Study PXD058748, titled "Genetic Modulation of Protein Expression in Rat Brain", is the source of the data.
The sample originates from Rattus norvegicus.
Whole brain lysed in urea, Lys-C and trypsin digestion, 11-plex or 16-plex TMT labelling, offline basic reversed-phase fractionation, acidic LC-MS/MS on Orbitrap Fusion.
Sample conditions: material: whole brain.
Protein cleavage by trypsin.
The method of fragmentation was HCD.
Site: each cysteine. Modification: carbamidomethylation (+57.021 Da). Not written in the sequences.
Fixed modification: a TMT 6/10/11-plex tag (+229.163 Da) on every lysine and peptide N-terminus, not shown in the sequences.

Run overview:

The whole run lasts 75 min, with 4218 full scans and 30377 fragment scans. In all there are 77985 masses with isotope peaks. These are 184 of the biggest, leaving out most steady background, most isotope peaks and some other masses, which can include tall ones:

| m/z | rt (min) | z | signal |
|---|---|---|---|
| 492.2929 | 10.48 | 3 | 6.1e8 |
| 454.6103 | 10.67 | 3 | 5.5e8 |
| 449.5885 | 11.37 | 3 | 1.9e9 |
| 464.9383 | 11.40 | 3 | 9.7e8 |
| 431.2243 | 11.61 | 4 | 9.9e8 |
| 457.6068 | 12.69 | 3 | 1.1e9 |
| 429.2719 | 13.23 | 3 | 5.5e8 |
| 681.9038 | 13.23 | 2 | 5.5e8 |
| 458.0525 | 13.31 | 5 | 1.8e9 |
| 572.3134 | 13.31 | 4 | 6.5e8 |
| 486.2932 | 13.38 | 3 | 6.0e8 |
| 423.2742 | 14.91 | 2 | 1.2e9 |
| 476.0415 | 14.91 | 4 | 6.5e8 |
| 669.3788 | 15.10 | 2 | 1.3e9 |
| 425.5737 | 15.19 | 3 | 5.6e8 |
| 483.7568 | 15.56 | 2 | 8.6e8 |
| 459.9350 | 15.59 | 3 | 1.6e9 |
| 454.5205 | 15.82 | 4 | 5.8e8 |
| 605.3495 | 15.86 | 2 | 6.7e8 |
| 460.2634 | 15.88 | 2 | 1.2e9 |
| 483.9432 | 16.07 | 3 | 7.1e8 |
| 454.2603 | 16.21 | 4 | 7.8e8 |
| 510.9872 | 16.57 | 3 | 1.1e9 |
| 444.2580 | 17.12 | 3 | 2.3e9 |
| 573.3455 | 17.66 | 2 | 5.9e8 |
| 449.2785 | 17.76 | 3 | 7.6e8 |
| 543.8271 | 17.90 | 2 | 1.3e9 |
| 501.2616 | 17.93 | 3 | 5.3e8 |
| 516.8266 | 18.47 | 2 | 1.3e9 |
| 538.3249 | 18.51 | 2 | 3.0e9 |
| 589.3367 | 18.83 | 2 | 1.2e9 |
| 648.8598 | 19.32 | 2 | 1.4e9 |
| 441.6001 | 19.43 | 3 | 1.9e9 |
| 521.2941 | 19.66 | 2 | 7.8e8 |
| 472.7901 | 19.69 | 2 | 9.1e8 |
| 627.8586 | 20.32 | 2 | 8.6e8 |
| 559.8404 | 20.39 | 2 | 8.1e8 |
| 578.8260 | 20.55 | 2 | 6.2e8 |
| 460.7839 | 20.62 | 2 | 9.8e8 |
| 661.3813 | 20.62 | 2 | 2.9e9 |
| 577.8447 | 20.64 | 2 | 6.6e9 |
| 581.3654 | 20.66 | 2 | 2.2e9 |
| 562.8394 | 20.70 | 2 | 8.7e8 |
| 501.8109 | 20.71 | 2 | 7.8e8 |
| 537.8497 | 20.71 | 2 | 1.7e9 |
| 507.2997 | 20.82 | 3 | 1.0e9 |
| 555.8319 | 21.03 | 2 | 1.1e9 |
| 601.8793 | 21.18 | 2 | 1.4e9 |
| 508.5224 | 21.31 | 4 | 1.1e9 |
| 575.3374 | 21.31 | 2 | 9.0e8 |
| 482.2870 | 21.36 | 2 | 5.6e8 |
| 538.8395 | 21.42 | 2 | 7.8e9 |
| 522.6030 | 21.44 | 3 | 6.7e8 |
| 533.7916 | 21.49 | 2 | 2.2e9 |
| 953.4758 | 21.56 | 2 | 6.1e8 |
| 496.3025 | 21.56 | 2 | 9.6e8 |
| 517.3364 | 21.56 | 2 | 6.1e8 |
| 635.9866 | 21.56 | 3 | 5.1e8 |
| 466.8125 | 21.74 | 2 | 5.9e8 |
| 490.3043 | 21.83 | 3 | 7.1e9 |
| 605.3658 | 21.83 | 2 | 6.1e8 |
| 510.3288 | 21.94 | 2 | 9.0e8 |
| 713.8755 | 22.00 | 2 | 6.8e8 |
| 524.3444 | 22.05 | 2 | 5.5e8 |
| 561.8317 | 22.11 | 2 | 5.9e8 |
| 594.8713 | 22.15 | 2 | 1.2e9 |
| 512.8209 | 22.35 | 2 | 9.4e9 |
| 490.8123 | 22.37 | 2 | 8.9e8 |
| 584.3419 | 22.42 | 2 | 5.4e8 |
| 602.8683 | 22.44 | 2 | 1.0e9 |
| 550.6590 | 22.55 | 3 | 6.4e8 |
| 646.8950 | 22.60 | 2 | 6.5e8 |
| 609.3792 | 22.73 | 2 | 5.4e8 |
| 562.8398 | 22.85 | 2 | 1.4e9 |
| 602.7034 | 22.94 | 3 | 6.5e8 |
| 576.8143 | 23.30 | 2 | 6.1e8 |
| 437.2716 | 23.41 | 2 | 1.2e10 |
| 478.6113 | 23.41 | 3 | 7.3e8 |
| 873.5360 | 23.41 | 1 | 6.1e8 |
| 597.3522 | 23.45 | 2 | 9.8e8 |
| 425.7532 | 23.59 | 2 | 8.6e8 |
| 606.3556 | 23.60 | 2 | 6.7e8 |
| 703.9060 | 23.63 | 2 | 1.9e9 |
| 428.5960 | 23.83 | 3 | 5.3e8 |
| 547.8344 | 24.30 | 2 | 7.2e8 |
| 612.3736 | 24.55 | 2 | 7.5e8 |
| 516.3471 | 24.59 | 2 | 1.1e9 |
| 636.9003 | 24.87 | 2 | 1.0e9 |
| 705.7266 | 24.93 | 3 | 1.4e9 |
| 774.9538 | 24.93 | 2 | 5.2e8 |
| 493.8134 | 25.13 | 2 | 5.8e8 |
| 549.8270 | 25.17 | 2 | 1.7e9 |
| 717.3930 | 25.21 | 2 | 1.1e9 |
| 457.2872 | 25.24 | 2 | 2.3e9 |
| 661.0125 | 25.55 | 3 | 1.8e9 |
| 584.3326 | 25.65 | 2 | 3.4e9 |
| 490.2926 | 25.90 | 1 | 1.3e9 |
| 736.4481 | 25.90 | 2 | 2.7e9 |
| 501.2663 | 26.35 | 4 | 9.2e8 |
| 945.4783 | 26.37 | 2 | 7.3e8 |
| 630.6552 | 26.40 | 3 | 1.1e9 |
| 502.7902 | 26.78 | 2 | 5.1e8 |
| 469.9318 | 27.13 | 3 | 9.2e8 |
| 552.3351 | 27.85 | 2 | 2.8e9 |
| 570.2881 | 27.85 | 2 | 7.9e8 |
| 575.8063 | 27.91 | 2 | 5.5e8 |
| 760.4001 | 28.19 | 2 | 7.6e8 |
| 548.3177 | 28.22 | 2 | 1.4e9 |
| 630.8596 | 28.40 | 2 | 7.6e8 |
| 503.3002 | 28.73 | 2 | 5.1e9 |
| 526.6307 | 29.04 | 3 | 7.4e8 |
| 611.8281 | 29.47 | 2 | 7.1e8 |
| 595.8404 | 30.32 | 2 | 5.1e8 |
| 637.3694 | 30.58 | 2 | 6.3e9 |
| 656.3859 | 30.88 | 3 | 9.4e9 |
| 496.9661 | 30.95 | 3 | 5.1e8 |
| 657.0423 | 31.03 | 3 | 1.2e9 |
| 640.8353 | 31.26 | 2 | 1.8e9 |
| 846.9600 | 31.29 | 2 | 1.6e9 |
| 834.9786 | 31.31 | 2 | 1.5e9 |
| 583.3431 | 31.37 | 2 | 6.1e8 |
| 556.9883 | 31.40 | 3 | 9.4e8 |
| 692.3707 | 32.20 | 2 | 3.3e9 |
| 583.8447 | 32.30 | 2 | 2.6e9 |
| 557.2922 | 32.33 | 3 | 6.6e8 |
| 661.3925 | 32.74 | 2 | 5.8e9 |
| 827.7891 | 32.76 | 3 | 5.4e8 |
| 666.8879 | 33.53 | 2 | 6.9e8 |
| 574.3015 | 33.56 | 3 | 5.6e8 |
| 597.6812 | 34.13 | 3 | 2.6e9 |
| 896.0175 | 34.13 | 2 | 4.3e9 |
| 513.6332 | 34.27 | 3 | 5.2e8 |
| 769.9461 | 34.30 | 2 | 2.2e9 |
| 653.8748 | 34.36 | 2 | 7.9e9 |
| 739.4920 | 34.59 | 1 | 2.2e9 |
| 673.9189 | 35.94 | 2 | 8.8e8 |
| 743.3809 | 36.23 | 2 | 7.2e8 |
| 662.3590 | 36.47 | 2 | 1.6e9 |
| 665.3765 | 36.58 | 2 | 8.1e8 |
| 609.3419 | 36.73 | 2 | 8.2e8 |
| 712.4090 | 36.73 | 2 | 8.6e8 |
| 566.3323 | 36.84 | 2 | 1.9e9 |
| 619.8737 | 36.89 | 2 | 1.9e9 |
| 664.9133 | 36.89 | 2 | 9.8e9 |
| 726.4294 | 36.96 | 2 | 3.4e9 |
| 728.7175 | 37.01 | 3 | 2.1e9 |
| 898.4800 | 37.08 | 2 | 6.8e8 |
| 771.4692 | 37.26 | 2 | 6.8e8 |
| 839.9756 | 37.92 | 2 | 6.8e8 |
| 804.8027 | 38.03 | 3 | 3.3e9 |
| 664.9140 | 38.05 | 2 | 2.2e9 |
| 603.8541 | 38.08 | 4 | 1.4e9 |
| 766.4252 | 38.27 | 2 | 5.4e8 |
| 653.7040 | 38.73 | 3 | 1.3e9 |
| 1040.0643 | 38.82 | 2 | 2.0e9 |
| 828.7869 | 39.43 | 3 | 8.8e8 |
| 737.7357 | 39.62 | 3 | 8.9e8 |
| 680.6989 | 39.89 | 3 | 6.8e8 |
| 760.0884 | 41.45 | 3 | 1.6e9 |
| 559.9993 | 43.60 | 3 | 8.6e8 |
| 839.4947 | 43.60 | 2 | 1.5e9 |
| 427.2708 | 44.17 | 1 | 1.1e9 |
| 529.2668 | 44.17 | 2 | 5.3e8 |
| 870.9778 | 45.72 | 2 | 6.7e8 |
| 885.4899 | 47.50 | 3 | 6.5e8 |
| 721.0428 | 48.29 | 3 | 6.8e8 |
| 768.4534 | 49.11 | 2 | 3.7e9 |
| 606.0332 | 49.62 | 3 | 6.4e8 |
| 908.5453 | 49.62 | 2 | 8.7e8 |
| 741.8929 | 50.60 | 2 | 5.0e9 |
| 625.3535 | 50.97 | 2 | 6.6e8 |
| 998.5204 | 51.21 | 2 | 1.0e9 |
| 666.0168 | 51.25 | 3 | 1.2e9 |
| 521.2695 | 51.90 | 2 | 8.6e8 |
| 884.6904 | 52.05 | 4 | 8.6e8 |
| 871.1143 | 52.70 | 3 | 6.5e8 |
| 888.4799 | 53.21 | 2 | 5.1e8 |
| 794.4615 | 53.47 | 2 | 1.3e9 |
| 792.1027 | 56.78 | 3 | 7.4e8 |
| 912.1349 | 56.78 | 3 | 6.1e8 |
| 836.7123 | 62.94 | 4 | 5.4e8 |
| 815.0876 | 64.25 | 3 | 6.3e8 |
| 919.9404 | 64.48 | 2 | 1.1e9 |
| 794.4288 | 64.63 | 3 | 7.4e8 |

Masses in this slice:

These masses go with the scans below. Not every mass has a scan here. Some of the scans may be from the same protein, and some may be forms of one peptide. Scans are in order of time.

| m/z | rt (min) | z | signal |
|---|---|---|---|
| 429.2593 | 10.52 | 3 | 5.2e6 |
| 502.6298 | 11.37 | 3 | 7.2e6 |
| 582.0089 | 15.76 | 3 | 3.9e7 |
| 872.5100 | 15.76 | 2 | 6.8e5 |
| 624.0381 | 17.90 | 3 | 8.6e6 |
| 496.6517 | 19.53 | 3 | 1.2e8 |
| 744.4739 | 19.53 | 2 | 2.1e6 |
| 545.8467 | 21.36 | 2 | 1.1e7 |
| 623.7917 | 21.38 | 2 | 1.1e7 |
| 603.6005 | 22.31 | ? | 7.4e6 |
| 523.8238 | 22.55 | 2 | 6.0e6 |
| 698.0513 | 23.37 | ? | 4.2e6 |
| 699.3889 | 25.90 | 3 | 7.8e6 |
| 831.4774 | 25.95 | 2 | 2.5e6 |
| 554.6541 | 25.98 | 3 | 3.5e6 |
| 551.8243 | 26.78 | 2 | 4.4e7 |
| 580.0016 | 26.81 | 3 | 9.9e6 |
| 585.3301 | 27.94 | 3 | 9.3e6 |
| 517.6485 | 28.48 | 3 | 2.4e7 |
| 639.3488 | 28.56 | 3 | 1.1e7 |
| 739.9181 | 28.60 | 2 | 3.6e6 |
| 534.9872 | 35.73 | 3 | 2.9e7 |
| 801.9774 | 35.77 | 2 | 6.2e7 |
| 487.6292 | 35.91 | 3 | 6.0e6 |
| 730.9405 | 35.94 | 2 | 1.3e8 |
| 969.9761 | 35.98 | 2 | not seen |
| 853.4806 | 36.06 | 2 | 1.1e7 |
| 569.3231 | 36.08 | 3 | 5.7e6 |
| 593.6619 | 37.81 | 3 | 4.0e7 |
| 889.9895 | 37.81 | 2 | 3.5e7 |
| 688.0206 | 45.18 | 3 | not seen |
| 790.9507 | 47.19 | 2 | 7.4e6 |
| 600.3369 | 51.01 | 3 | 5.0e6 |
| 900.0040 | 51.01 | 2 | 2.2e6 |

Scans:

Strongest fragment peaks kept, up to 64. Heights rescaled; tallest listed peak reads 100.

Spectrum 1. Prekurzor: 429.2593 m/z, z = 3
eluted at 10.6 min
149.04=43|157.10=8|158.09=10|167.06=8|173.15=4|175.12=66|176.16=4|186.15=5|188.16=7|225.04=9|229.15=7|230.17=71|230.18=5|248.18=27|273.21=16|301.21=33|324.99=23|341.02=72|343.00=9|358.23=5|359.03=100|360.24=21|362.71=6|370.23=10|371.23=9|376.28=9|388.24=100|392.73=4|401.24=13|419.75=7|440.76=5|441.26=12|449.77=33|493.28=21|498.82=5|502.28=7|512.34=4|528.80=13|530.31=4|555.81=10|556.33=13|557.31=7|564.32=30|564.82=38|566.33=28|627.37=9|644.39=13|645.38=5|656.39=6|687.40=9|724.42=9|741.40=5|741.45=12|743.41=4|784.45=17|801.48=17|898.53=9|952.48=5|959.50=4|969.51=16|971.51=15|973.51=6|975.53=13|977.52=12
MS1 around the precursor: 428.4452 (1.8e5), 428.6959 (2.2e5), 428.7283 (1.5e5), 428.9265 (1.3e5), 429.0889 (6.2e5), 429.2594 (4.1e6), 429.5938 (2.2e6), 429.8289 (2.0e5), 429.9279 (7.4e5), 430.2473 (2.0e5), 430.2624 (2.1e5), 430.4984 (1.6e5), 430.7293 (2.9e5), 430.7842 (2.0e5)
Rank 1: ASPPGKDR
Estimated confidence: 99%
Fragment matches: 175.12: y1; 801.48: y5; 401.24: y5(2+); 898.53: y6; 449.77: y6(2+); 493.28: y7(2+); 301.21: b1; 388.24: b2; 498.82: b6(2+); 556.33: b7(2+); 158.09: y1-NH3; 687.40: y4-NH3; 784.45: y5-NH3; 392.73: y5-NH3(2+); 440.76: y6-H2O(2+); 441.26: y6-NH3(2+); 370.23: b2-H2O; 273.21: a1; 360.24: a2; 512.34: internal-PGK; 530.31: internal-GKD; 627.37: internal-PGKD; 724.42: internal-PPGKD; 230.17: intact tag

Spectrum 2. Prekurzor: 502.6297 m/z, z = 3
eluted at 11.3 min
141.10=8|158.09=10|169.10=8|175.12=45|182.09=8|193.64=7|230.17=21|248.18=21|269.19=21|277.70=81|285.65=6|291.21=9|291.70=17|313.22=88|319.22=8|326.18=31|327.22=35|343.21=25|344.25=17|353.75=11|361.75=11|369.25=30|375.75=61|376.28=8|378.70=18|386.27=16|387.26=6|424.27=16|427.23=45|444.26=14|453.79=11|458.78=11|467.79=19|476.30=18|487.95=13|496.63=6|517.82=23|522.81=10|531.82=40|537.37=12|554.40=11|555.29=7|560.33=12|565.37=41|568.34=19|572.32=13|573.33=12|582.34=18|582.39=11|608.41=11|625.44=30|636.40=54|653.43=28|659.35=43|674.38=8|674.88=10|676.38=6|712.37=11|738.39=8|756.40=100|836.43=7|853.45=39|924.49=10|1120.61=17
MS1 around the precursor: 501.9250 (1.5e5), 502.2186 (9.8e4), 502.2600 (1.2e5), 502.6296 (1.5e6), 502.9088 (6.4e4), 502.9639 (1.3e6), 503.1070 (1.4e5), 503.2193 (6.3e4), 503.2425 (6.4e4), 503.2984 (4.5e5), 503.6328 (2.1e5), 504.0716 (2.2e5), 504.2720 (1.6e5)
Rank 1: RPVAPPSQTPAR
Estimated confidence: 99%
Fragment matches: 175.12: y1; 343.21: y3; 444.26: y4; 572.32: y5; 659.35: y6; 756.40: y7; 378.70: y7(2+); 853.45: y8; 427.23: y8(2+); 924.49: y9; 1120.61: y11; 386.27: b1; 193.64: b1(2+); 582.39: b3; 291.70: b3(2+); 653.43: b4; 327.22: b4(2+); 375.75: b5(2+); 424.27: b6(2+); 467.79: b7(2+); 531.82: b8(2+); 582.34: b9(2+); 158.09: y1-NH3; 326.18: y3-NH3; 555.29: y5-NH3; 738.39: y7-H2O; 836.43: y8-NH3; 565.37: b3-NH3; 636.40: b4-NH3; 458.78: b7-H2O(2+); 522.81: b8-H2O(2+); 573.33: b9-H2O(2+); 554.40: a3; 625.44: a4; 496.63: precursor-H2O(3+); 141.10: internal-AP-CO; 169.10: internal-AP; 230.17: intact tag

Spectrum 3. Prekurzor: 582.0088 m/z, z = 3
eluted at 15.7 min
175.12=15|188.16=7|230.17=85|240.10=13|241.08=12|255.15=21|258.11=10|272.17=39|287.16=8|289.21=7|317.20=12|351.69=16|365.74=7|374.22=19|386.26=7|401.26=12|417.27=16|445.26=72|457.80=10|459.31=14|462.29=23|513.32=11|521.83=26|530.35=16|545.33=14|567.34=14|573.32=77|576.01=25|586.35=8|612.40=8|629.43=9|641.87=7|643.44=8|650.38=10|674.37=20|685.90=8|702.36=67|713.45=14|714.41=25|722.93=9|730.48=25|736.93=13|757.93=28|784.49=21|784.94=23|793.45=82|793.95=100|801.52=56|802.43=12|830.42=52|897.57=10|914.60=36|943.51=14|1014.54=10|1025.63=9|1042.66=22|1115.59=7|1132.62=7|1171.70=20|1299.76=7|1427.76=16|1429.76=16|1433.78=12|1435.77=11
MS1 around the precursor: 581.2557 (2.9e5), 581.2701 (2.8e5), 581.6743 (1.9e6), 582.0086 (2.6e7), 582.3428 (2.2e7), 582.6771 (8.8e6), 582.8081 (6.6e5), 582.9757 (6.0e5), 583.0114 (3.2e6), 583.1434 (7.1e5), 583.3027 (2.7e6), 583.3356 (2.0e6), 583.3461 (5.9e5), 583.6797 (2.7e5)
Rank 1: SGAQEQLATKPR
Estimated confidence: 99%
Fragment matches: 175.12: y1; 272.17: y2; 629.43: y3; 730.48: y4; 365.74: y4(2+); 801.52: y5; 401.26: y5(2+); 914.60: y6; 457.80: y6(2+); 1042.66: y7; 521.83: y7(2+); 1171.70: y8; 586.35: y8(2+); 1299.76: y9; 650.38: y9(2+); 685.90: y10(2+); 714.41: y11(2+); 317.20: b1; 374.22: b2; 445.26: b3; 573.32: b4; 702.36: b5; 830.42: b6; 943.51: b7; 1014.54: b8; 1115.59: b9; 736.93: b10(2+); 255.15: y2-NH3; 612.40: y3-NH3; 713.45: y4-NH3; 784.49: y5-NH3; 897.57: y6-NH3; 1025.63: y7-NH3; 513.32: y7-NH3(2+); 641.87: y9-NH3(2+); 289.21: a1; 417.27: a3; 545.33: a4; 674.37: a5; 802.43: a6; 576.01: precursor-H2O(3+); 240.10: internal-QE-H2O; 258.11: internal-QE; 459.31: internal-TK; 530.35: internal-ATK; 643.44: internal-LATK; 230.17: intact tag

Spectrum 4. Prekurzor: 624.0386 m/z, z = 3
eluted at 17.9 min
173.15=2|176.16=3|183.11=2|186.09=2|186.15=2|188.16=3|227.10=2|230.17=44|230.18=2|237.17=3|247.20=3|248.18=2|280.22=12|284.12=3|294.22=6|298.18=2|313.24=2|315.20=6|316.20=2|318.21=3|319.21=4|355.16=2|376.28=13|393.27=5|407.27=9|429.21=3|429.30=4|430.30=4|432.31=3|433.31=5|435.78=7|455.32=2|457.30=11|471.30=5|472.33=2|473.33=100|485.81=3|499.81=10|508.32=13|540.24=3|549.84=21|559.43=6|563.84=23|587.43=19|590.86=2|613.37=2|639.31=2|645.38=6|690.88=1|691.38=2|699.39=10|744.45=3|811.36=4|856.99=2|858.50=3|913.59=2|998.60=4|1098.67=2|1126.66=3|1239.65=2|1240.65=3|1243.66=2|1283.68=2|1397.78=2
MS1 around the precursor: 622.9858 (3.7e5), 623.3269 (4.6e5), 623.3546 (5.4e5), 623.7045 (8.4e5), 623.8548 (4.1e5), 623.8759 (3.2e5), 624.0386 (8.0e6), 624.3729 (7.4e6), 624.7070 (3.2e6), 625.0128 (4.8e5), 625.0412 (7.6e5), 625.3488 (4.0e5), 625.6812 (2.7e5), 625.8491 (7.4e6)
Rank 1: KPEGAGQVGDPK
Estimated confidence: 99%
Fragment matches: 376.28: y1; 473.33: y2; 237.17: y2(2+); 645.38: y4; 744.45: y5; 1283.68: y11; 587.43: b1; 294.22: b1(2+); 407.27: b3(2+); 435.78: b4(2+); 471.30: b5(2+); 998.60: b6; 499.81: b6(2+); 1126.66: b7; 563.84: b7(2+); 613.37: b8(2+); 1397.78: b10; 699.39: b10(2+); 455.32: y2-H2O; 690.88: b10-NH3(2+); 559.43: a1; 1098.67: a7; 186.09: internal-GQ; 227.10: internal-PE; 284.12: internal-PEG; 355.16: internal-PEGA; 540.24: internal-PEGAGQ; 230.17: intact tag; 691.38: b10-NH3(2+) isotope

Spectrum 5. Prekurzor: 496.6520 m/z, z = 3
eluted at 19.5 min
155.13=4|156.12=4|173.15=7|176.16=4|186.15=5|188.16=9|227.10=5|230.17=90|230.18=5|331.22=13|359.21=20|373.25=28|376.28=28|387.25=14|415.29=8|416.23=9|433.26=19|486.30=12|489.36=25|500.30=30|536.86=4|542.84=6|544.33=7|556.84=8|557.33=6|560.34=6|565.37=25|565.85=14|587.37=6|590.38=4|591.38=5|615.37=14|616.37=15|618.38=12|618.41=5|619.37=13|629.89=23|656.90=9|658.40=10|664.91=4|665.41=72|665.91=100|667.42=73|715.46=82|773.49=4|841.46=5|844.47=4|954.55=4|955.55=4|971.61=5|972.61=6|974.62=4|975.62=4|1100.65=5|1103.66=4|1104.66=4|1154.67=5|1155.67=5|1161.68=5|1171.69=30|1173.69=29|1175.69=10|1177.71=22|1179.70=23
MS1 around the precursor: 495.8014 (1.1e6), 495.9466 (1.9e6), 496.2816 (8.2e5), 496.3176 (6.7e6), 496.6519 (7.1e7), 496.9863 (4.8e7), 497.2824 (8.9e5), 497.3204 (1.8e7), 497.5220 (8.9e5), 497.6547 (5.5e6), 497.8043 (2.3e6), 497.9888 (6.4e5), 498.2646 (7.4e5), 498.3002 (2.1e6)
Rank 1: EGKPELK
Estimated confidence: 99%
Fragment matches: 376.28: y1; 489.36: y2; 618.41: y3; 715.46: y4; 536.86: y5(2+); 565.37: y6(2+); 359.21: b1; 416.23: b2; 773.49: b3; 387.25: b3(2+); 500.30: b5(2+); 556.84: b6(2+); 331.22: a1; 230.17: intact tag

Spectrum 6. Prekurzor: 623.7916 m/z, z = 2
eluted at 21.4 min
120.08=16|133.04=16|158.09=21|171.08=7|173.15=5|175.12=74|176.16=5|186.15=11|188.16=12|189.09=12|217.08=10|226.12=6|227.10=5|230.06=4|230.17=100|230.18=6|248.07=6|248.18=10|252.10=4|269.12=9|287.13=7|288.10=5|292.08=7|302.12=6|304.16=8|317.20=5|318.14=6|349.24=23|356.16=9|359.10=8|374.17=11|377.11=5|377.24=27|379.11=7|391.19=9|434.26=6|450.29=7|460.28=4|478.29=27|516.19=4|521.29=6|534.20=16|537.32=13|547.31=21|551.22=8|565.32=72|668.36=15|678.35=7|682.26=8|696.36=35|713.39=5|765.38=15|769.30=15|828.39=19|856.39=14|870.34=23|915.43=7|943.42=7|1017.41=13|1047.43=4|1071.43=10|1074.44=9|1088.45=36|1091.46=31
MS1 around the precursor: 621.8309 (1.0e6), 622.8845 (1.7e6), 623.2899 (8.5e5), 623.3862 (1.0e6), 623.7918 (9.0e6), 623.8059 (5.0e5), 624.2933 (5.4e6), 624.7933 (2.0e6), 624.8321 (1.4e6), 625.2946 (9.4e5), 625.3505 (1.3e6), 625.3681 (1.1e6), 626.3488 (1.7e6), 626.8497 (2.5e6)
Rank 1: FTSMCSER
Estimated confidence: 99%
Fragment matches: 175.12: y1; 304.16: y2; 391.19: y3; 551.22: y4; 682.26: y5; 769.30: y6; 870.34: y7; 377.24: b1; 478.29: b2; 565.32: b3; 696.36: b4; 856.39: b5; 943.42: b6; 158.09: y1-NH3; 287.13: y2-NH3; 374.17: y3-NH3; 534.20: y4-NH3; 460.28: b2-H2O; 547.31: b3-H2O; 678.35: b4-H2O; 349.24: a1; 450.29: a2; 537.32: a3; 668.36: a4; 828.39: a5; 915.43: a6; 171.08: internal-TS-H2O; 189.09: internal-TS; 217.08: internal-SE; 230.06: internal-CS-H2O; 248.07: internal-CS; 292.08: internal-MC; 359.10: internal-CSE-H2O; 377.11: internal-CSE; 379.11: internal-SMC; 120.08: F immonium; 133.04: C(cam) immonium; 230.17: intact tag

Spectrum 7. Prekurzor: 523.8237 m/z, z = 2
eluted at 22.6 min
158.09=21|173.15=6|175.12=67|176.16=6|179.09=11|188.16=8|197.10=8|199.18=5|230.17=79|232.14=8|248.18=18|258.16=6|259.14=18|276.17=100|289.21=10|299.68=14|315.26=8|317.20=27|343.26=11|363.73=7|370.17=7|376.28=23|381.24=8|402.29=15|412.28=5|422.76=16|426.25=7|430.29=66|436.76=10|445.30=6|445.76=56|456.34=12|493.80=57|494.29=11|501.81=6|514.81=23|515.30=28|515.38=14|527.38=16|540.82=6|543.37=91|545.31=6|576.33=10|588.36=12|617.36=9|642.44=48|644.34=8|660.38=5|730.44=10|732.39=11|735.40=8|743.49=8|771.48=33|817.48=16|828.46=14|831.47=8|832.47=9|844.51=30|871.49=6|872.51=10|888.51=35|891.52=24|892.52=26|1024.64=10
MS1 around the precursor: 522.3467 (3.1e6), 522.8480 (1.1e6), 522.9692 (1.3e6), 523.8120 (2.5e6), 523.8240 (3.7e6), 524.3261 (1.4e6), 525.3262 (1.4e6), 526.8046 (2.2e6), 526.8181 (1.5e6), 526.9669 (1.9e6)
Rank 1: SLLLDTR
Estimated confidence: 55%
Other candidates: other - 45%
Fragment matches: 175.12: y1; 276.17: y2; 617.36: y5; 730.44: y6; 317.20: b1; 430.29: b2; 543.37: b3; 771.48: b5; 158.09: y1-NH3; 258.16: y2-H2O; 259.14: y2-NH3; 412.28: b2-H2O; 289.21: a1; 402.29: a2; 515.38: a3; 743.49: a5; 230.17: intact tag

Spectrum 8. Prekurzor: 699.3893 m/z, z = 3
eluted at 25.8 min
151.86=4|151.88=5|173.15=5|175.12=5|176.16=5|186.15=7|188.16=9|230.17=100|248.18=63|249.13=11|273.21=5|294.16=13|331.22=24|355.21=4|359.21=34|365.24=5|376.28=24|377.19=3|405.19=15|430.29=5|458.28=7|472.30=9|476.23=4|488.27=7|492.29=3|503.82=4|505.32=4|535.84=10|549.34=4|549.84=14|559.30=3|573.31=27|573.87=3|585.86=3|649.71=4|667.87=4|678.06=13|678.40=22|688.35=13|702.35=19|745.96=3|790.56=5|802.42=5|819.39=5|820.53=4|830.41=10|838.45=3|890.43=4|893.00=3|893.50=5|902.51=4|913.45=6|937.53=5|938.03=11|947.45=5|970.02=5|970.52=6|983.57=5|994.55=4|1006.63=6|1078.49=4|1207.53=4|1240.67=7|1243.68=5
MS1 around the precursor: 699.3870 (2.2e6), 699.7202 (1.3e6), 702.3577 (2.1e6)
Rank 1: GSNAEMAGMEVGKK
Estimated confidence: 90%
Fragment matches: 376.28: y1; 790.56: y3; 488.27: b3; 559.30: b4; 688.35: b5; 819.39: b6; 890.43: b7; 947.45: b8; 1078.49: b9; 1207.53: b10; 230.17: intact tag

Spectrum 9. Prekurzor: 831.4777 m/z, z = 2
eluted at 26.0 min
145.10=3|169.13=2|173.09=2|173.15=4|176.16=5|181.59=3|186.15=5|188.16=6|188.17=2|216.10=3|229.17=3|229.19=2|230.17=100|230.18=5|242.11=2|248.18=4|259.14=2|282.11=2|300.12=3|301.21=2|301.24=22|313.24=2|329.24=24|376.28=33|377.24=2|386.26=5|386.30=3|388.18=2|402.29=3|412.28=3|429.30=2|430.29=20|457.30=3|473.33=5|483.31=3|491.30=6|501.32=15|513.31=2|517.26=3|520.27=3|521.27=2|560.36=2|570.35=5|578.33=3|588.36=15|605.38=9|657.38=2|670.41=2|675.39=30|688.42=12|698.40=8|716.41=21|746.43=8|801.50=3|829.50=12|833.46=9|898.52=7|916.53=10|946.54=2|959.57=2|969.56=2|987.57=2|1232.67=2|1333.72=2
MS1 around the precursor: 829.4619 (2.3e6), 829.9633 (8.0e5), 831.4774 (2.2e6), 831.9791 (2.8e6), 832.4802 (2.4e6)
Rank 1: VTASQLSAPSDK
Estimated confidence: 99%
Fragment matches: 376.28: y1; 491.30: y2; 578.33: y3; 675.39: y4; 746.43: y5; 833.46: y6; 946.54: y7; 1232.67: y10; 1333.72: y11; 329.24: b1; 430.29: b2; 501.32: b3; 588.36: b4; 716.41: b5; 829.50: b6; 916.53: b7; 987.57: b8; 657.38: y4-H2O; 412.28: b2-H2O; 483.31: b3-H2O; 570.35: b4-H2O; 698.40: b5-H2O; 898.52: b7-H2O; 969.56: b8-H2O; 301.24: a1; 402.29: a2; 473.33: a3; 560.36: a4; 688.42: a5; 801.50: a6; 959.57: a8; 145.10: internal-TA-CO; 173.09: internal-TA; 216.10: internal-SQ; 282.11: internal-PSD-H2O; 300.12: internal-PSD; 388.18: internal-TASQ; 230.17: intact tag

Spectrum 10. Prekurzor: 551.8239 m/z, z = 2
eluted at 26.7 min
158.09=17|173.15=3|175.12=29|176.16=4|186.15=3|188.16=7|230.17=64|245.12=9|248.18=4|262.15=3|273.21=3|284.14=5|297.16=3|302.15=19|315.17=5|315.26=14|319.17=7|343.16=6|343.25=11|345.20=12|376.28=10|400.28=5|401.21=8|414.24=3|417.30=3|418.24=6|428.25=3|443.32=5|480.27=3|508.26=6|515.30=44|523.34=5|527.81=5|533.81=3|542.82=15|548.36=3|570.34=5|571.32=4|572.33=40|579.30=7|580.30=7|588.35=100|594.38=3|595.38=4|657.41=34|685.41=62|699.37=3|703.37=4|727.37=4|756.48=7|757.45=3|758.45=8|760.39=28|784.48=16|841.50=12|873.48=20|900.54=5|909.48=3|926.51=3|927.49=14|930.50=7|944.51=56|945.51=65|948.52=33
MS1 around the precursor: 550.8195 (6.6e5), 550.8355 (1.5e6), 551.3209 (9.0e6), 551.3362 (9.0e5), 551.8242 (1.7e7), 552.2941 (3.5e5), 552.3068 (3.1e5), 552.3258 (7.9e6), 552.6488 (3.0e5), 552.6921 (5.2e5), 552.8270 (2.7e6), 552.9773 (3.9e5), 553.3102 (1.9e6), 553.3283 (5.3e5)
Rank 1: LGDGLVGSR
Estimated confidence: 99%
Fragment matches: 175.12: y1; 262.15: y2; 319.17: y3; 418.24: y4; 588.35: y6; 703.37: y7; 760.39: y8; 343.25: b1; 400.28: b2; 515.30: b3; 572.33: b4; 685.41: b5; 784.48: b6; 841.50: b7; 158.09: y1-NH3; 245.12: y2-NH3; 302.15: y3-NH3; 401.21: y4-NH3; 570.34: y6-H2O; 571.32: y6-NH3; 315.26: a1; 657.41: a5; 756.48: a6; 542.82: precursor-H2O(2+); 343.16: internal-GDGL; 230.17: intact tag

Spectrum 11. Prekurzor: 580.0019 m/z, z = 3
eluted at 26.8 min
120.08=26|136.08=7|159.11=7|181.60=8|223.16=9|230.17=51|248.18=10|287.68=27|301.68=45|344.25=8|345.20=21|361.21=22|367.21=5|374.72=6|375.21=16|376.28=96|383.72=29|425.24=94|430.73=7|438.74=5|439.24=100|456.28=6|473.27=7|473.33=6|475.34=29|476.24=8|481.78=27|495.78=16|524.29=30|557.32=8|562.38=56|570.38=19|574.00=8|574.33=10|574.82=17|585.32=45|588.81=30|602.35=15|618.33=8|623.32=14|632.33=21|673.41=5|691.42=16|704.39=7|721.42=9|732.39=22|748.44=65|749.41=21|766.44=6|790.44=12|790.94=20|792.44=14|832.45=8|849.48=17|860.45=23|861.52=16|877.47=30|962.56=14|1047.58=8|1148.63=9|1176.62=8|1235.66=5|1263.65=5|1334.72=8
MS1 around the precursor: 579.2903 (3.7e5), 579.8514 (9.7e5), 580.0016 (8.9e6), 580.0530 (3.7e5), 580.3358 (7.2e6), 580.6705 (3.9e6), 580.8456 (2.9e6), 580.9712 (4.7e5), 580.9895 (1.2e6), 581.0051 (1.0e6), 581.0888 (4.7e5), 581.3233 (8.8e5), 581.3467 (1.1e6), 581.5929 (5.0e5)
Rank 1: RSEFQLGESVK
Estimated confidence: 99%
Fragment matches: 376.28: y1; 475.34: y2; 562.38: y3; 691.42: y4; 748.44: y5; 861.52: y6; 602.35: b3; 301.68: b3(2+); 749.41: b4; 375.21: b4(2+); 877.47: b5; 439.24: b5(2+); 495.78: b6(2+); 1047.58: b7; 524.29: b7(2+); 1176.62: b8; 588.81: b8(2+); 1263.65: b9; 632.33: b9(2+); 673.41: y4-H2O; 1334.72: y10-H2O; 456.28: b2-NH3; 585.32: b3-NH3; 732.39: b4-NH3; 860.45: b5-NH3; 430.73: b5-NH3(2+); 623.32: b9-H2O(2+); 721.42: a4; 849.48: a5; 1148.63: a8; 1235.66: a9; 574.00: precursor-H2O(3+); 574.33: precursor-NH3(3+); 120.08: F immonium; 230.17: intact tag

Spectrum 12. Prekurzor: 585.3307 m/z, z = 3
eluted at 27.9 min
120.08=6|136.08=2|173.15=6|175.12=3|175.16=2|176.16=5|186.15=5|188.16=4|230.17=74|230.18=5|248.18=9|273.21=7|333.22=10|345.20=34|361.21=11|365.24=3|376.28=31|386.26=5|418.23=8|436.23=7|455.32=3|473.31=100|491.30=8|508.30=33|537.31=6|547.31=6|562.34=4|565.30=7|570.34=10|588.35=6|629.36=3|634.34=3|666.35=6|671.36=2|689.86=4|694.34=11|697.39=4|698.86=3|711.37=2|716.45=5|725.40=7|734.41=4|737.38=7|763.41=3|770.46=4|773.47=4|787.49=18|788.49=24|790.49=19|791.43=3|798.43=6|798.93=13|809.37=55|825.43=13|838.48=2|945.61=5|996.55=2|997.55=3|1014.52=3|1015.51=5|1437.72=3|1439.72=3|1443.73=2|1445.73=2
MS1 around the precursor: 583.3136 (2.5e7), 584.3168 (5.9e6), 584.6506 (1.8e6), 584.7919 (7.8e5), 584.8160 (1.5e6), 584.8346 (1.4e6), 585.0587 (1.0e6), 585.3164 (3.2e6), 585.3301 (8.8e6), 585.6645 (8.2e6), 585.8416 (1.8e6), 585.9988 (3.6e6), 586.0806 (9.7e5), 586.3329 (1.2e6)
Rank 1: MGFEDPKDK
Estimated confidence: 99%
Fragment matches: 376.28: y1; 491.30: y2; 945.61: y4; 473.31: y4(2+); 697.39: y8(2+); 361.21: b1; 418.23: b2; 565.30: b3; 694.34: b4; 809.37: b5; 689.86: b8(2+); 333.22: a1; 537.31: a3; 666.35: a4; 570.34: internal-DPK; 120.08: F immonium; 230.17: intact tag

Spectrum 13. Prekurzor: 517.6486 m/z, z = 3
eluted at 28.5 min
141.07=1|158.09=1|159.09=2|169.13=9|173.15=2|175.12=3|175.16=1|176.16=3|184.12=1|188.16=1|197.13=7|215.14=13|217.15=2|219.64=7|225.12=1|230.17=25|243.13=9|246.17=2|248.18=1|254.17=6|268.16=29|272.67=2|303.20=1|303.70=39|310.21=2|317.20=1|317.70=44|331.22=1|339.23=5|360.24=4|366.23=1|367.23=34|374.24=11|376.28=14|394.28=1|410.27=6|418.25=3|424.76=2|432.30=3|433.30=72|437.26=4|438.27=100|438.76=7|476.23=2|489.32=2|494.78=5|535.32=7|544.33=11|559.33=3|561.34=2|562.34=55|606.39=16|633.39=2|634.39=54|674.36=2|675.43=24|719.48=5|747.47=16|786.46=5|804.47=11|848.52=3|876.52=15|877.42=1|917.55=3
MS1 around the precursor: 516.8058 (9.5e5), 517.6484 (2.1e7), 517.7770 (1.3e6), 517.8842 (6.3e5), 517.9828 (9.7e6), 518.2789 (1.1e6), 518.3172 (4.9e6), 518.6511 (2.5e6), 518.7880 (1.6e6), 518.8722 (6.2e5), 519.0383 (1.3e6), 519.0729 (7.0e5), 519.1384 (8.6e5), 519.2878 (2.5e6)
Rank 1: HAPVLELEGK
Estimated confidence: 99%
Fragment matches: 376.28: y1; 433.30: y2; 217.15: y2(2+); 562.34: y3; 675.43: y4; 804.47: y5; 917.55: y6; 367.23: b1; 184.12: b1(2+); 438.27: b2; 219.64: b2(2+); 535.32: b3; 268.16: b3(2+); 634.39: b4; 317.70: b4(2+); 747.47: b5; 374.24: b5(2+); 876.52: b6; 438.76: b6(2+); 544.33: y3-H2O; 272.67: y3-H2O(2+); 786.46: y5-H2O; 339.23: a1; 410.27: a2; 606.39: a4; 719.48: a5; 848.52: a6; 169.13: internal-PV-CO; 197.13: internal-PV; 215.14: internal-LE-CO; 225.12: internal-LE-H2O; 243.13: internal-LE; 310.21: internal-PVL; 230.17: intact tag

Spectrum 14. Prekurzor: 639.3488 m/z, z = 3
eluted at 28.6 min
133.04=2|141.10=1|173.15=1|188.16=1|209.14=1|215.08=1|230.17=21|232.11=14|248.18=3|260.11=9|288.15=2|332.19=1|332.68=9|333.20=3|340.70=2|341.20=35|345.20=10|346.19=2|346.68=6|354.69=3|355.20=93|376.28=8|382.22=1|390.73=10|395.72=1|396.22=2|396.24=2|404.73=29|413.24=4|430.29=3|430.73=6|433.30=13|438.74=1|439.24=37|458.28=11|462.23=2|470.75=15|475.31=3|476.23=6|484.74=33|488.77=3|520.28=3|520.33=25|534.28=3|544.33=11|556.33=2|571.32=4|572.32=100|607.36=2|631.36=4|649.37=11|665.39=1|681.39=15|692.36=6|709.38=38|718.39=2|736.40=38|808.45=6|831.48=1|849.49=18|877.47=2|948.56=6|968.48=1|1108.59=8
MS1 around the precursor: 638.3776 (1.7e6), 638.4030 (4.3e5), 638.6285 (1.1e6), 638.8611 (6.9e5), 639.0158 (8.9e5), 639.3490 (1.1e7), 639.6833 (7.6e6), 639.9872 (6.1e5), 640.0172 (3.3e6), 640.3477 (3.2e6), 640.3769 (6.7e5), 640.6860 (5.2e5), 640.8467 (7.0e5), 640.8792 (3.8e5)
Rank 1: DLNHVCVISESGK
Estimated confidence: 99%
Fragment matches: 376.28: y1; 433.30: y2; 520.33: y3; 649.37: y4; 736.40: y5; 849.49: y6; 948.56: y7; 1108.59: y8; 345.20: b1; 458.28: b2; 572.32: b3; 709.38: b4; 355.20: b4(2+); 808.45: b5; 404.73: b5(2+); 968.48: b6; 484.74: b6(2+); 534.28: b7(2+); 631.36: y4-H2O; 718.39: y5-H2O; 831.48: y6-H2O; 692.36: b4-NH3; 346.19: b4-H2O(2+); 346.68: b4-NH3(2+); 395.72: b5-H2O(2+); 396.22: b5-NH3(2+); 476.23: b6-NH3(2+); 430.29: a2; 544.33: a3; 681.39: a4; 232.11: internal-VC-CO; 260.11: internal-VC; 133.04: C(cam) immonium; 230.17: intact tag

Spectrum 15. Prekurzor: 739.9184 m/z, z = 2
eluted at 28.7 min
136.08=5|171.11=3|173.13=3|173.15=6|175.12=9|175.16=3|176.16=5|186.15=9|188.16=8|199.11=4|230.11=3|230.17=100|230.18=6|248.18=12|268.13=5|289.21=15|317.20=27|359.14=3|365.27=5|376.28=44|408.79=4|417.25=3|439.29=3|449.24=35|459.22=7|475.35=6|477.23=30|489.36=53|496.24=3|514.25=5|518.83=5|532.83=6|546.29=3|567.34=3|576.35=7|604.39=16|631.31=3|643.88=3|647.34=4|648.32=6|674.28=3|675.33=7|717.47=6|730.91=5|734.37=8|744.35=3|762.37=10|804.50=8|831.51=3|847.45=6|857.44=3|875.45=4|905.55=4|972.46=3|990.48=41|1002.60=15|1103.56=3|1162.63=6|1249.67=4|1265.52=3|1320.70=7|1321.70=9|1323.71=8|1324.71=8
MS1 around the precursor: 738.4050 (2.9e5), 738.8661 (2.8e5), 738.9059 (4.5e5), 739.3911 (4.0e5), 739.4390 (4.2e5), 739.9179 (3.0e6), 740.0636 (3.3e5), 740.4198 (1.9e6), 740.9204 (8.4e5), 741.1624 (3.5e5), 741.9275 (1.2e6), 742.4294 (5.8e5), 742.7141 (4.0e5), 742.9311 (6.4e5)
Rank 1: SCPTSLDIK
Estimated confidence: 99%
Fragment matches: 376.28: y1; 489.36: y2; 604.39: y3; 717.47: y4; 804.50: y5; 905.55: y6; 1002.60: y7; 1162.63: y8; 317.20: b1; 477.23: b2; 675.33: b4; 762.37: b5; 875.45: b6; 990.48: b7; 1103.56: b8; 459.22: b2-H2O; 744.35: b5-H2O; 857.44: b6-H2O; 972.46: b7-H2O; 289.21: a1; 449.24: a2; 546.29: a3; 647.34: a4; 734.37: a5; 847.45: a6; 730.91: precursor-H2O(2+); 171.11: internal-PT-CO; 199.11: internal-PT; 359.14: internal-CPT; 514.25: internal-PTSLD; 230.17: intact tag

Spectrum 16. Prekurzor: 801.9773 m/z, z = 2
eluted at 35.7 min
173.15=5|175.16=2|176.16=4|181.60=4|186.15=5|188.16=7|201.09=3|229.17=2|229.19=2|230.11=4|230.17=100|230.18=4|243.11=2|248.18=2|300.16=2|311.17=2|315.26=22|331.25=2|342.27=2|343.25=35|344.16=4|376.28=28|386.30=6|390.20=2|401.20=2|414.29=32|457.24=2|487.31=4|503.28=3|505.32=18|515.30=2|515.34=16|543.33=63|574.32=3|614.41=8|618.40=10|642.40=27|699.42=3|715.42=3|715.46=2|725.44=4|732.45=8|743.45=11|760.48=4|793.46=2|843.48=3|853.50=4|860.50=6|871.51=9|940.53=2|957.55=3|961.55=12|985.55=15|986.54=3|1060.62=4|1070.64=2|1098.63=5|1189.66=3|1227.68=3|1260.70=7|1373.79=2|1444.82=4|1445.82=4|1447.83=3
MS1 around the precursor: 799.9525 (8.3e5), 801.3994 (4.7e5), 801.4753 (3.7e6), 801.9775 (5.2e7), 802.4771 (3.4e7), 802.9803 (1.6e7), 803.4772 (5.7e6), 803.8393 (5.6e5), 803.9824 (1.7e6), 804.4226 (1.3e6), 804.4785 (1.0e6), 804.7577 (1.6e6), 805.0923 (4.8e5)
Rank 1: LAEVTQNIEK
Estimated confidence: 99%
Fragment matches: 376.28: y1; 505.32: y2; 618.40: y3; 732.45: y4; 860.50: y5; 961.55: y6; 1060.62: y7; 1189.66: y8; 1260.70: y9; 343.25: b1; 414.29: b2; 543.33: b3; 642.40: b4; 743.45: b5; 871.51: b6; 985.55: b7; 1098.63: b8; 1227.68: b9; 487.31: y2-H2O; 715.42: y4-NH3; 843.48: y5-NH3; 725.44: b5-H2O; 853.50: b6-H2O; 315.26: a1; 386.30: a2; 515.34: a3; 614.41: a4; 715.46: a5; 957.55: a7; 1070.64: a8; 793.46: precursor-NH3(2+); 201.09: internal-AE; 230.11: internal-TQ; 243.11: internal-QN; 300.16: internal-AEV; 344.16: internal-TQN; 401.20: internal-AEVT; 457.24: internal-TQNI; 230.17: intact tag

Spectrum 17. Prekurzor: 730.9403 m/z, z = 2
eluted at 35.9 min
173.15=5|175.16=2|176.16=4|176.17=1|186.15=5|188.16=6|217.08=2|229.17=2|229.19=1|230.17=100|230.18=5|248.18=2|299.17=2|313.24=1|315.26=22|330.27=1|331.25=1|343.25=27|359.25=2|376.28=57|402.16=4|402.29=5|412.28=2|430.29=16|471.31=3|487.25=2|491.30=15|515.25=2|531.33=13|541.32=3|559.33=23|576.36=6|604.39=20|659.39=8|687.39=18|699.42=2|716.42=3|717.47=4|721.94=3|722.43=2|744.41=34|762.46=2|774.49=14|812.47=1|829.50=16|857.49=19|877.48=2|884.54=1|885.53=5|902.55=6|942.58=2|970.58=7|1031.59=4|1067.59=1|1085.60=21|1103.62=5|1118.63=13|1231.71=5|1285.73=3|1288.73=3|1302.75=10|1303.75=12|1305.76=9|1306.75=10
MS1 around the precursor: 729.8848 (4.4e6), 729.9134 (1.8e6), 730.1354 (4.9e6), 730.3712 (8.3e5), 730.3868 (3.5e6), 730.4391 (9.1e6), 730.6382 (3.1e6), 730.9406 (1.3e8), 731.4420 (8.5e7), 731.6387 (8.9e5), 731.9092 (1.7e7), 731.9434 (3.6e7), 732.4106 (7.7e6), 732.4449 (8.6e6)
Rank 1: LSEQGILDK
Estimated confidence: 99%
Fragment matches: 376.28: y1; 491.30: y2; 604.39: y3; 717.47: y4; 774.49: y5; 902.55: y6; 1031.59: y7; 1118.63: y8; 343.25: b1; 430.29: b2; 559.33: b3; 687.39: b4; 744.41: b5; 857.49: b6; 970.58: b7; 1085.60: b8; 359.25: y1-NH3; 884.54: y6-H2O; 885.53: y6-NH3; 412.28: b2-H2O; 541.32: b3-H2O; 1067.59: b8-H2O; 315.26: a1; 402.29: a2; 531.33: a3; 659.39: a4; 716.42: a5; 829.50: a6; 942.58: a7; 721.94: precursor-H2O(2+); 722.43: precursor-NH3(2+); 217.08: internal-SE; 299.17: internal-QGI; 402.16: internal-SEQG; 230.17: intact tag

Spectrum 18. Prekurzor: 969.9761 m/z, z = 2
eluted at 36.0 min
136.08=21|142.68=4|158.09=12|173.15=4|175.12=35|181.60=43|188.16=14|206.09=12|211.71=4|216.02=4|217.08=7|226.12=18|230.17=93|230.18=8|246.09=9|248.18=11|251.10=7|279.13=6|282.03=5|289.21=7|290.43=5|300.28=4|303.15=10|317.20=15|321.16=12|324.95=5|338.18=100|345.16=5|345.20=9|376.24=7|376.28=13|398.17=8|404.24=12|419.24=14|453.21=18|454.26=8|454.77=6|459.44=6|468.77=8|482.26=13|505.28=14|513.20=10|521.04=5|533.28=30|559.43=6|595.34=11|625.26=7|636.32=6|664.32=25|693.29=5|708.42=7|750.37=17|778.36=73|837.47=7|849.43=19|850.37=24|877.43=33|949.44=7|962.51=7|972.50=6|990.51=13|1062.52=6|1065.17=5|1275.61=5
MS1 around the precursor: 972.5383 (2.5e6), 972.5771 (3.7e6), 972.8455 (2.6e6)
Rank 1: SSEMNVLVPQGDDYR
Estimated confidence: 99%
Fragment matches: 175.12: y1; 338.18: y2; 453.21: y3; 625.26: y5; 850.37: y7; 949.44: y8; 1062.52: y9; 317.20: b1; 404.24: b2; 533.28: b3; 664.32: b4; 778.36: b5; 877.43: b6; 990.51: b7; 158.09: y1-NH3; 321.16: y2-NH3; 972.50: b7-H2O; 289.21: a1; 376.24: a2; 505.28: a3; 636.32: a4; 750.37: a5; 849.43: a6; 962.51: a7; 217.08: internal-SE; 226.12: internal-PQ; 246.09: internal-MN; 345.16: internal-MNV; 398.17: internal-PQGD; 513.20: internal-PQGDD; 136.08: Y immonium; 230.17: intact tag

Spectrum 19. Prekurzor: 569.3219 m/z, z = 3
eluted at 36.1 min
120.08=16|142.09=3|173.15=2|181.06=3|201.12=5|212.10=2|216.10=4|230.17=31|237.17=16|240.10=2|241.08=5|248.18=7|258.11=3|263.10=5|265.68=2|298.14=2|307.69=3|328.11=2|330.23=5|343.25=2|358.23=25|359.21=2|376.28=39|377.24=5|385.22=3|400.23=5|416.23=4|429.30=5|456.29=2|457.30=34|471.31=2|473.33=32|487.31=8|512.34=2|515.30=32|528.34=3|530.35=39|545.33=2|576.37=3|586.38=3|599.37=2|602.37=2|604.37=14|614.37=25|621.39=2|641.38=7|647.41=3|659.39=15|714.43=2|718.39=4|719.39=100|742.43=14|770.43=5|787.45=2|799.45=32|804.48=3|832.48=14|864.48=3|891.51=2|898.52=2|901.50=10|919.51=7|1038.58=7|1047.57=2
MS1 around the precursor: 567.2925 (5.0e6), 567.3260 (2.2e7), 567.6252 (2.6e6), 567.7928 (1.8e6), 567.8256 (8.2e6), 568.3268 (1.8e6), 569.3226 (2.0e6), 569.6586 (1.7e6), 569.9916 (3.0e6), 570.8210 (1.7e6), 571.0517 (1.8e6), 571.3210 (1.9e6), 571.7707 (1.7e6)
Rank 1: QVFDLSQEGPK
Estimated confidence: 99%
Fragment matches: 376.28: y1; 473.33: y2; 237.17: y2(2+); 530.35: y3; 265.68: y3(2+); 659.39: y4; 787.45: y5; 358.23: b1; 457.30: b2; 604.37: b3; 719.39: b4; 832.48: b5; 919.51: b6; 1047.57: b7; 512.34: y3-H2O; 641.38: y4-H2O; 770.43: y5-NH3; 385.22: y5-H2O(2+); 901.50: b6-H2O; 330.23: a1; 429.30: a2; 576.37: a3; 804.48: a5; 891.51: a6; 201.12: internal-LS; 216.10: internal-SQ; 240.10: internal-QE-H2O; 258.11: internal-QE; 263.10: internal-FD; 120.08: F immonium; 230.17: intact tag

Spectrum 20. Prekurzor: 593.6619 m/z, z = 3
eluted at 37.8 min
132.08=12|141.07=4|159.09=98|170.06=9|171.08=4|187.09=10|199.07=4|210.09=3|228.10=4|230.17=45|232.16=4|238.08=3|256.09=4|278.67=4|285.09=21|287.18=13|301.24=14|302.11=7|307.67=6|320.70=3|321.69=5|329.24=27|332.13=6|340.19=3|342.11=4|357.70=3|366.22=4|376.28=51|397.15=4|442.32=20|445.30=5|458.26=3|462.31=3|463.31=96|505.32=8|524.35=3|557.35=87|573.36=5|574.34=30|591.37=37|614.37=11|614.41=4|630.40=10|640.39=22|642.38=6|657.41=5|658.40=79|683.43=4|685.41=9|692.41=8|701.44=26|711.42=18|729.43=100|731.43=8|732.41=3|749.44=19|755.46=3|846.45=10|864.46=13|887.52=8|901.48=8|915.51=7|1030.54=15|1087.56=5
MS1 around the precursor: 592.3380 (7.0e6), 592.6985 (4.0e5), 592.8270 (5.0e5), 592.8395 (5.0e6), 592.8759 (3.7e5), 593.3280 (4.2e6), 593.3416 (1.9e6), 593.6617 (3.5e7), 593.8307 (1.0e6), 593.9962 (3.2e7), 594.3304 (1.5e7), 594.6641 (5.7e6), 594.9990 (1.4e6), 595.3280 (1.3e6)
Rank 1: VLDTAWDGTQSK
Estimated confidence: 99%
Fragment matches: 376.28: y1; 463.31: y2; 232.16: y2(2+); 591.37: y3; 692.41: y4; 749.44: y5; 864.46: y6; 329.24: b1; 442.32: b2; 557.35: b3; 658.40: b4; 729.43: b5; 915.51: b6; 1030.54: b7; 1087.56: b8; 445.30: y2-H2O; 573.36: y3-H2O; 574.34: y3-NH3; 287.18: y3-H2O(2+); 731.43: y5-H2O; 732.41: y5-NH3; 366.22: y5-H2O(2+); 846.45: y6-H2O; 640.39: b4-H2O; 711.42: b5-H2O; 301.24: a1; 630.40: a4; 701.44: a5; 887.52: a6; 302.11: internal-WD; 159.09: W immonium; 230.17: intact tag

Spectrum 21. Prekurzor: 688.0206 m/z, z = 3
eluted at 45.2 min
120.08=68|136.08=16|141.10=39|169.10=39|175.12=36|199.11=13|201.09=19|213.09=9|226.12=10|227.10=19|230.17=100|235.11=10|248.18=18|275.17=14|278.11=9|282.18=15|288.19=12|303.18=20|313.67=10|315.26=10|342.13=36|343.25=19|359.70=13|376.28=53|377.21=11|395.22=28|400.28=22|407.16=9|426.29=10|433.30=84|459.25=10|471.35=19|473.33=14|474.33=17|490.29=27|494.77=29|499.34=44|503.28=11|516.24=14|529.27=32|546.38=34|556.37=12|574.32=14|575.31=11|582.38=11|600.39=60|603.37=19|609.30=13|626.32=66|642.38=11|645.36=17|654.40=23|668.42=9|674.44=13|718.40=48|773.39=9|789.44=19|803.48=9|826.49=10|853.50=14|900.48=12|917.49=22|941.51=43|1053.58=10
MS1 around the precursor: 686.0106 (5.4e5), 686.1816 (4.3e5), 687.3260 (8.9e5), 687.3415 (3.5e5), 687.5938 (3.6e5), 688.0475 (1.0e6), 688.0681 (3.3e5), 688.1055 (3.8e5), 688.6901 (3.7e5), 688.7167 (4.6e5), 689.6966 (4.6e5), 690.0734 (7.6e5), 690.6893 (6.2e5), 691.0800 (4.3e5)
Rank 1: LGVTPEDFSNFPPEQR
Estimated confidence: 99%
Fragment matches: 175.12: y1; 303.18: y2; 529.27: y4; 626.32: y5; 313.67: y5(2+); 773.39: y6; 343.25: b1; 400.28: b2; 499.34: b3; 600.39: b4; 826.49: b6; 941.51: b7; 609.30: y5-NH3; 582.38: b4-H2O; 315.26: a1; 471.35: a3; 342.13: internal-PED; 120.08: F immonium; 230.17: intact tag
Likely also present: M[Oxidation]LIDAQAEAAEQLGK (3+, m/z 688.05): 376.28: y1; 433.30: y2; 490.29: b2; 546.38: y3; 603.37: b3; 674.44: y4; 718.40: b4; 789.44: b5; 803.48: y5; 917.49: b6

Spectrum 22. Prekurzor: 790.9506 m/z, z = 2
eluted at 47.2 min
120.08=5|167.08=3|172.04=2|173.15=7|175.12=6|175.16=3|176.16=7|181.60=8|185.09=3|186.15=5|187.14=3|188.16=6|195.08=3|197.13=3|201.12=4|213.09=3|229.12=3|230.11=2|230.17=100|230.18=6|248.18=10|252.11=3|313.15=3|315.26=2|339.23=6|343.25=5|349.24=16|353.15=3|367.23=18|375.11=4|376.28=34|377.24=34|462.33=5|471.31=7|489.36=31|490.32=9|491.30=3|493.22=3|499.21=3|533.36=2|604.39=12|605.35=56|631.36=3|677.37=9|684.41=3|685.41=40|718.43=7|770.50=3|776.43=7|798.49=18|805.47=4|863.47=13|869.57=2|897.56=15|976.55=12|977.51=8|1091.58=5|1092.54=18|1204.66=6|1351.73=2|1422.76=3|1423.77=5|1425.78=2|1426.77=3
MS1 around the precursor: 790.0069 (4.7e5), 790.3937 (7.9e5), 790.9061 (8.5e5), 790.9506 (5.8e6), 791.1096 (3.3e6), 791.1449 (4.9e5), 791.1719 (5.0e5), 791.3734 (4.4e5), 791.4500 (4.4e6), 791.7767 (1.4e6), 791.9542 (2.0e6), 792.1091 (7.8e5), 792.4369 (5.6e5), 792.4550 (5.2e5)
Rank 1: FIDLSGDDIK
Estimated confidence: 99%
Fragment matches: 376.28: y1; 489.36: y2; 604.39: y3; 776.43: y5; 863.47: y6; 976.55: y7; 1091.58: y8; 1204.66: y9; 377.24: b1; 490.32: b2; 605.35: b3; 718.43: b4; 805.47: b5; 977.51: b7; 1092.54: b8; 349.24: a1; 462.33: a2; 201.12: internal-LS; 229.12: internal-ID; 375.11: internal-SGDD; 120.08: F immonium; 230.17: intact tag

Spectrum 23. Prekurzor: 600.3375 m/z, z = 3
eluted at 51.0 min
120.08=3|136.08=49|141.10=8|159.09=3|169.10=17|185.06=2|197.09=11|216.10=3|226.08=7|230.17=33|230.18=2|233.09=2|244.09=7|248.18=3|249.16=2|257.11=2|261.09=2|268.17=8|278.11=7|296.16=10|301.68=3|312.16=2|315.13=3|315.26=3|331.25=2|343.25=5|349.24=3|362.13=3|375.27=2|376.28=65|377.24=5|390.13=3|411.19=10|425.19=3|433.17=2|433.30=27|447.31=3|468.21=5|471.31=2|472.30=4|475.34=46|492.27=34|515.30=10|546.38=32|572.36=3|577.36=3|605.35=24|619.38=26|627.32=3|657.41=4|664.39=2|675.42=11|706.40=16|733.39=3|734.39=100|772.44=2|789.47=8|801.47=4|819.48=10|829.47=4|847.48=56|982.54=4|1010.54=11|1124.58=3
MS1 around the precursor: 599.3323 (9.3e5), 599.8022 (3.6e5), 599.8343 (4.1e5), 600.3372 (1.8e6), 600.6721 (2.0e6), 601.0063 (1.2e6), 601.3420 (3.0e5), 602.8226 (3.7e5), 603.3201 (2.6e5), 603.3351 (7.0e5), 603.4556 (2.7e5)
Rank 1: FDLELYNEAVK
Estimated confidence: 99%
Fragment matches: 376.28: y1; 475.34: y2; 546.38: y3; 675.42: y4; 789.47: y5; 377.24: b1; 492.27: b2; 605.35: b3; 734.39: b4; 847.48: b5; 1010.54: b6; 1124.58: b7; 657.41: y4-H2O; 772.44: y5-NH3; 829.47: b5-H2O; 349.24: a1; 577.36: a3; 706.40: a4; 819.48: a5; 982.54: a6; 216.10: internal-NE-CO; 226.08: internal-NE-H2O; 244.09: internal-NE; 278.11: internal-YN; 315.13: internal-NEA; 120.08: F immonium; 136.08: Y immonium; 230.17: intact tag

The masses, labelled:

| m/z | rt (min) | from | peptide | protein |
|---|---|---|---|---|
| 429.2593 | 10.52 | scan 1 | ASPPGKDR | Sptbn2 |
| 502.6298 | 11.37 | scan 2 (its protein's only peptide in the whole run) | RPVAPPSQTPAR | Tssc4 (rests on one peptide) |
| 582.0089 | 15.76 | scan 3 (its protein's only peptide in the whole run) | SGAQEQLATKPR | Gjc2 (rests on one peptide) |
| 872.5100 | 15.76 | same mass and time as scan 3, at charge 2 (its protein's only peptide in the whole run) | SGAQEQLATKPR | Gjc2 (rests on one peptide) |
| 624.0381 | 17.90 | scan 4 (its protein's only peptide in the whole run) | KPEGAGQVGDPK | C1h19orf33 (rests on one peptide) |
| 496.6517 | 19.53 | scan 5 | EGKPELK | Fnbp1 |
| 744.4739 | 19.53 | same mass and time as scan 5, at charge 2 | EGKPELK | Fnbp1 |
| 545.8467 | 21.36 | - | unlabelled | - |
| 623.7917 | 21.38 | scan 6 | FTSMCSER | Prex2 |
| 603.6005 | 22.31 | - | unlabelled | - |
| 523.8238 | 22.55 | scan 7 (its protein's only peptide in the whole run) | SLLLDTR (uncertain) | Rnf207, if the peptide is right (rests on one peptide) |
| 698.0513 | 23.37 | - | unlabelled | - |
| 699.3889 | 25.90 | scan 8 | GSNAEMAGMEVGKK | Prex2 |
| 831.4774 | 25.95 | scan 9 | VTASQLSAPSDK | Cdc42bpa |
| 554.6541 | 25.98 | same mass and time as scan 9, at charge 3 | VTASQLSAPSDK | Cdc42bpa |
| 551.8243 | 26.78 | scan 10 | LGDGLVGSR | Itih4 |
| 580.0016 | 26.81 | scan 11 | RSEFQLGESVK | Gna12 |
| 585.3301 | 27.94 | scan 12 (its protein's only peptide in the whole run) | MGFEDPKDK | Adcy5 (rests on one peptide) |
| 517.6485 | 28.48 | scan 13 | HAPVLELEGK | Cap2 |
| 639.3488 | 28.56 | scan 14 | DLNHVCVISESGK | Hprt1 |
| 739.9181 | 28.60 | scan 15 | SCPTSLDIK | Dpyd |
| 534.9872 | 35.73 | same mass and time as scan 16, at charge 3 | LAEVTQNIEK | Fnbp1 |
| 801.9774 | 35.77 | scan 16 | LAEVTQNIEK | Fnbp1 |
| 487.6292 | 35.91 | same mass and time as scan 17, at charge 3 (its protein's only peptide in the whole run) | LSEQGILDK | Gria3 (or a close relative) (rests on one peptide) |
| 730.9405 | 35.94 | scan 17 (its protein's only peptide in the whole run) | LSEQGILDK | Gria3 (or a close relative) (rests on one peptide) |
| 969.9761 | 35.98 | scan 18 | SSEMNVLVPQGDDYR | Cap2 |
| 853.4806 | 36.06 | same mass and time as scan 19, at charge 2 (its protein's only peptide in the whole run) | QVFDLSQEGPK | Dgki (rests on one peptide) |
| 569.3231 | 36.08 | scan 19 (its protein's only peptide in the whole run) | QVFDLSQEGPK | Dgki (rests on one peptide) |
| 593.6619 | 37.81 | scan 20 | VLDTAWDGTQSK | Sptbn2 |
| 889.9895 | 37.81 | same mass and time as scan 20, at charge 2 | VLDTAWDGTQSK | Sptbn2 |
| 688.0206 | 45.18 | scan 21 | LGVTPEDFSNFPPEQR | Fnbp1 |
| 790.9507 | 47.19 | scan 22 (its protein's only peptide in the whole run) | FIDLSGDDIK | Syndig1 (rests on one peptide) |
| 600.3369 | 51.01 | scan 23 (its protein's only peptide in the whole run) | FDLELYNEAVK | Rpa3 (rests on one peptide) |
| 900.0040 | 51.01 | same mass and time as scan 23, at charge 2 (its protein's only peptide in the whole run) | FDLELYNEAVK | Rpa3 (rests on one peptide) |

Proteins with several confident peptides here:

- Scans 1 and 20: 2 peptides of Spectrin beta chain, non-erythrocytic 2 (Sptbn2, Q9QWN8). These scans cover residues 921-928 and 2118-2129 of its 2388 residues.
- Scans 5, 16 and 21: 3 peptides of Formin-binding protein 1 (Fnbp1, Q8R511). These scans cover residues 305-311, 394-409 and 457-466 of its 616 residues.
- Scans 6 and 8: 2 peptides of Phosphatidylinositol-3,4,5-trisphosphate-dependent Rac exchange factor 2 (Prex2, A0ABK0L6V7). These scans cover residues 614-627 and 877-884 of its 1598 residues.
- Scans 13 and 18: 2 peptides of Adenylyl cyclase-associated protein 2 (Cap2, P52481). These scans cover residues 321-330 and 437-451 of its 477 residues.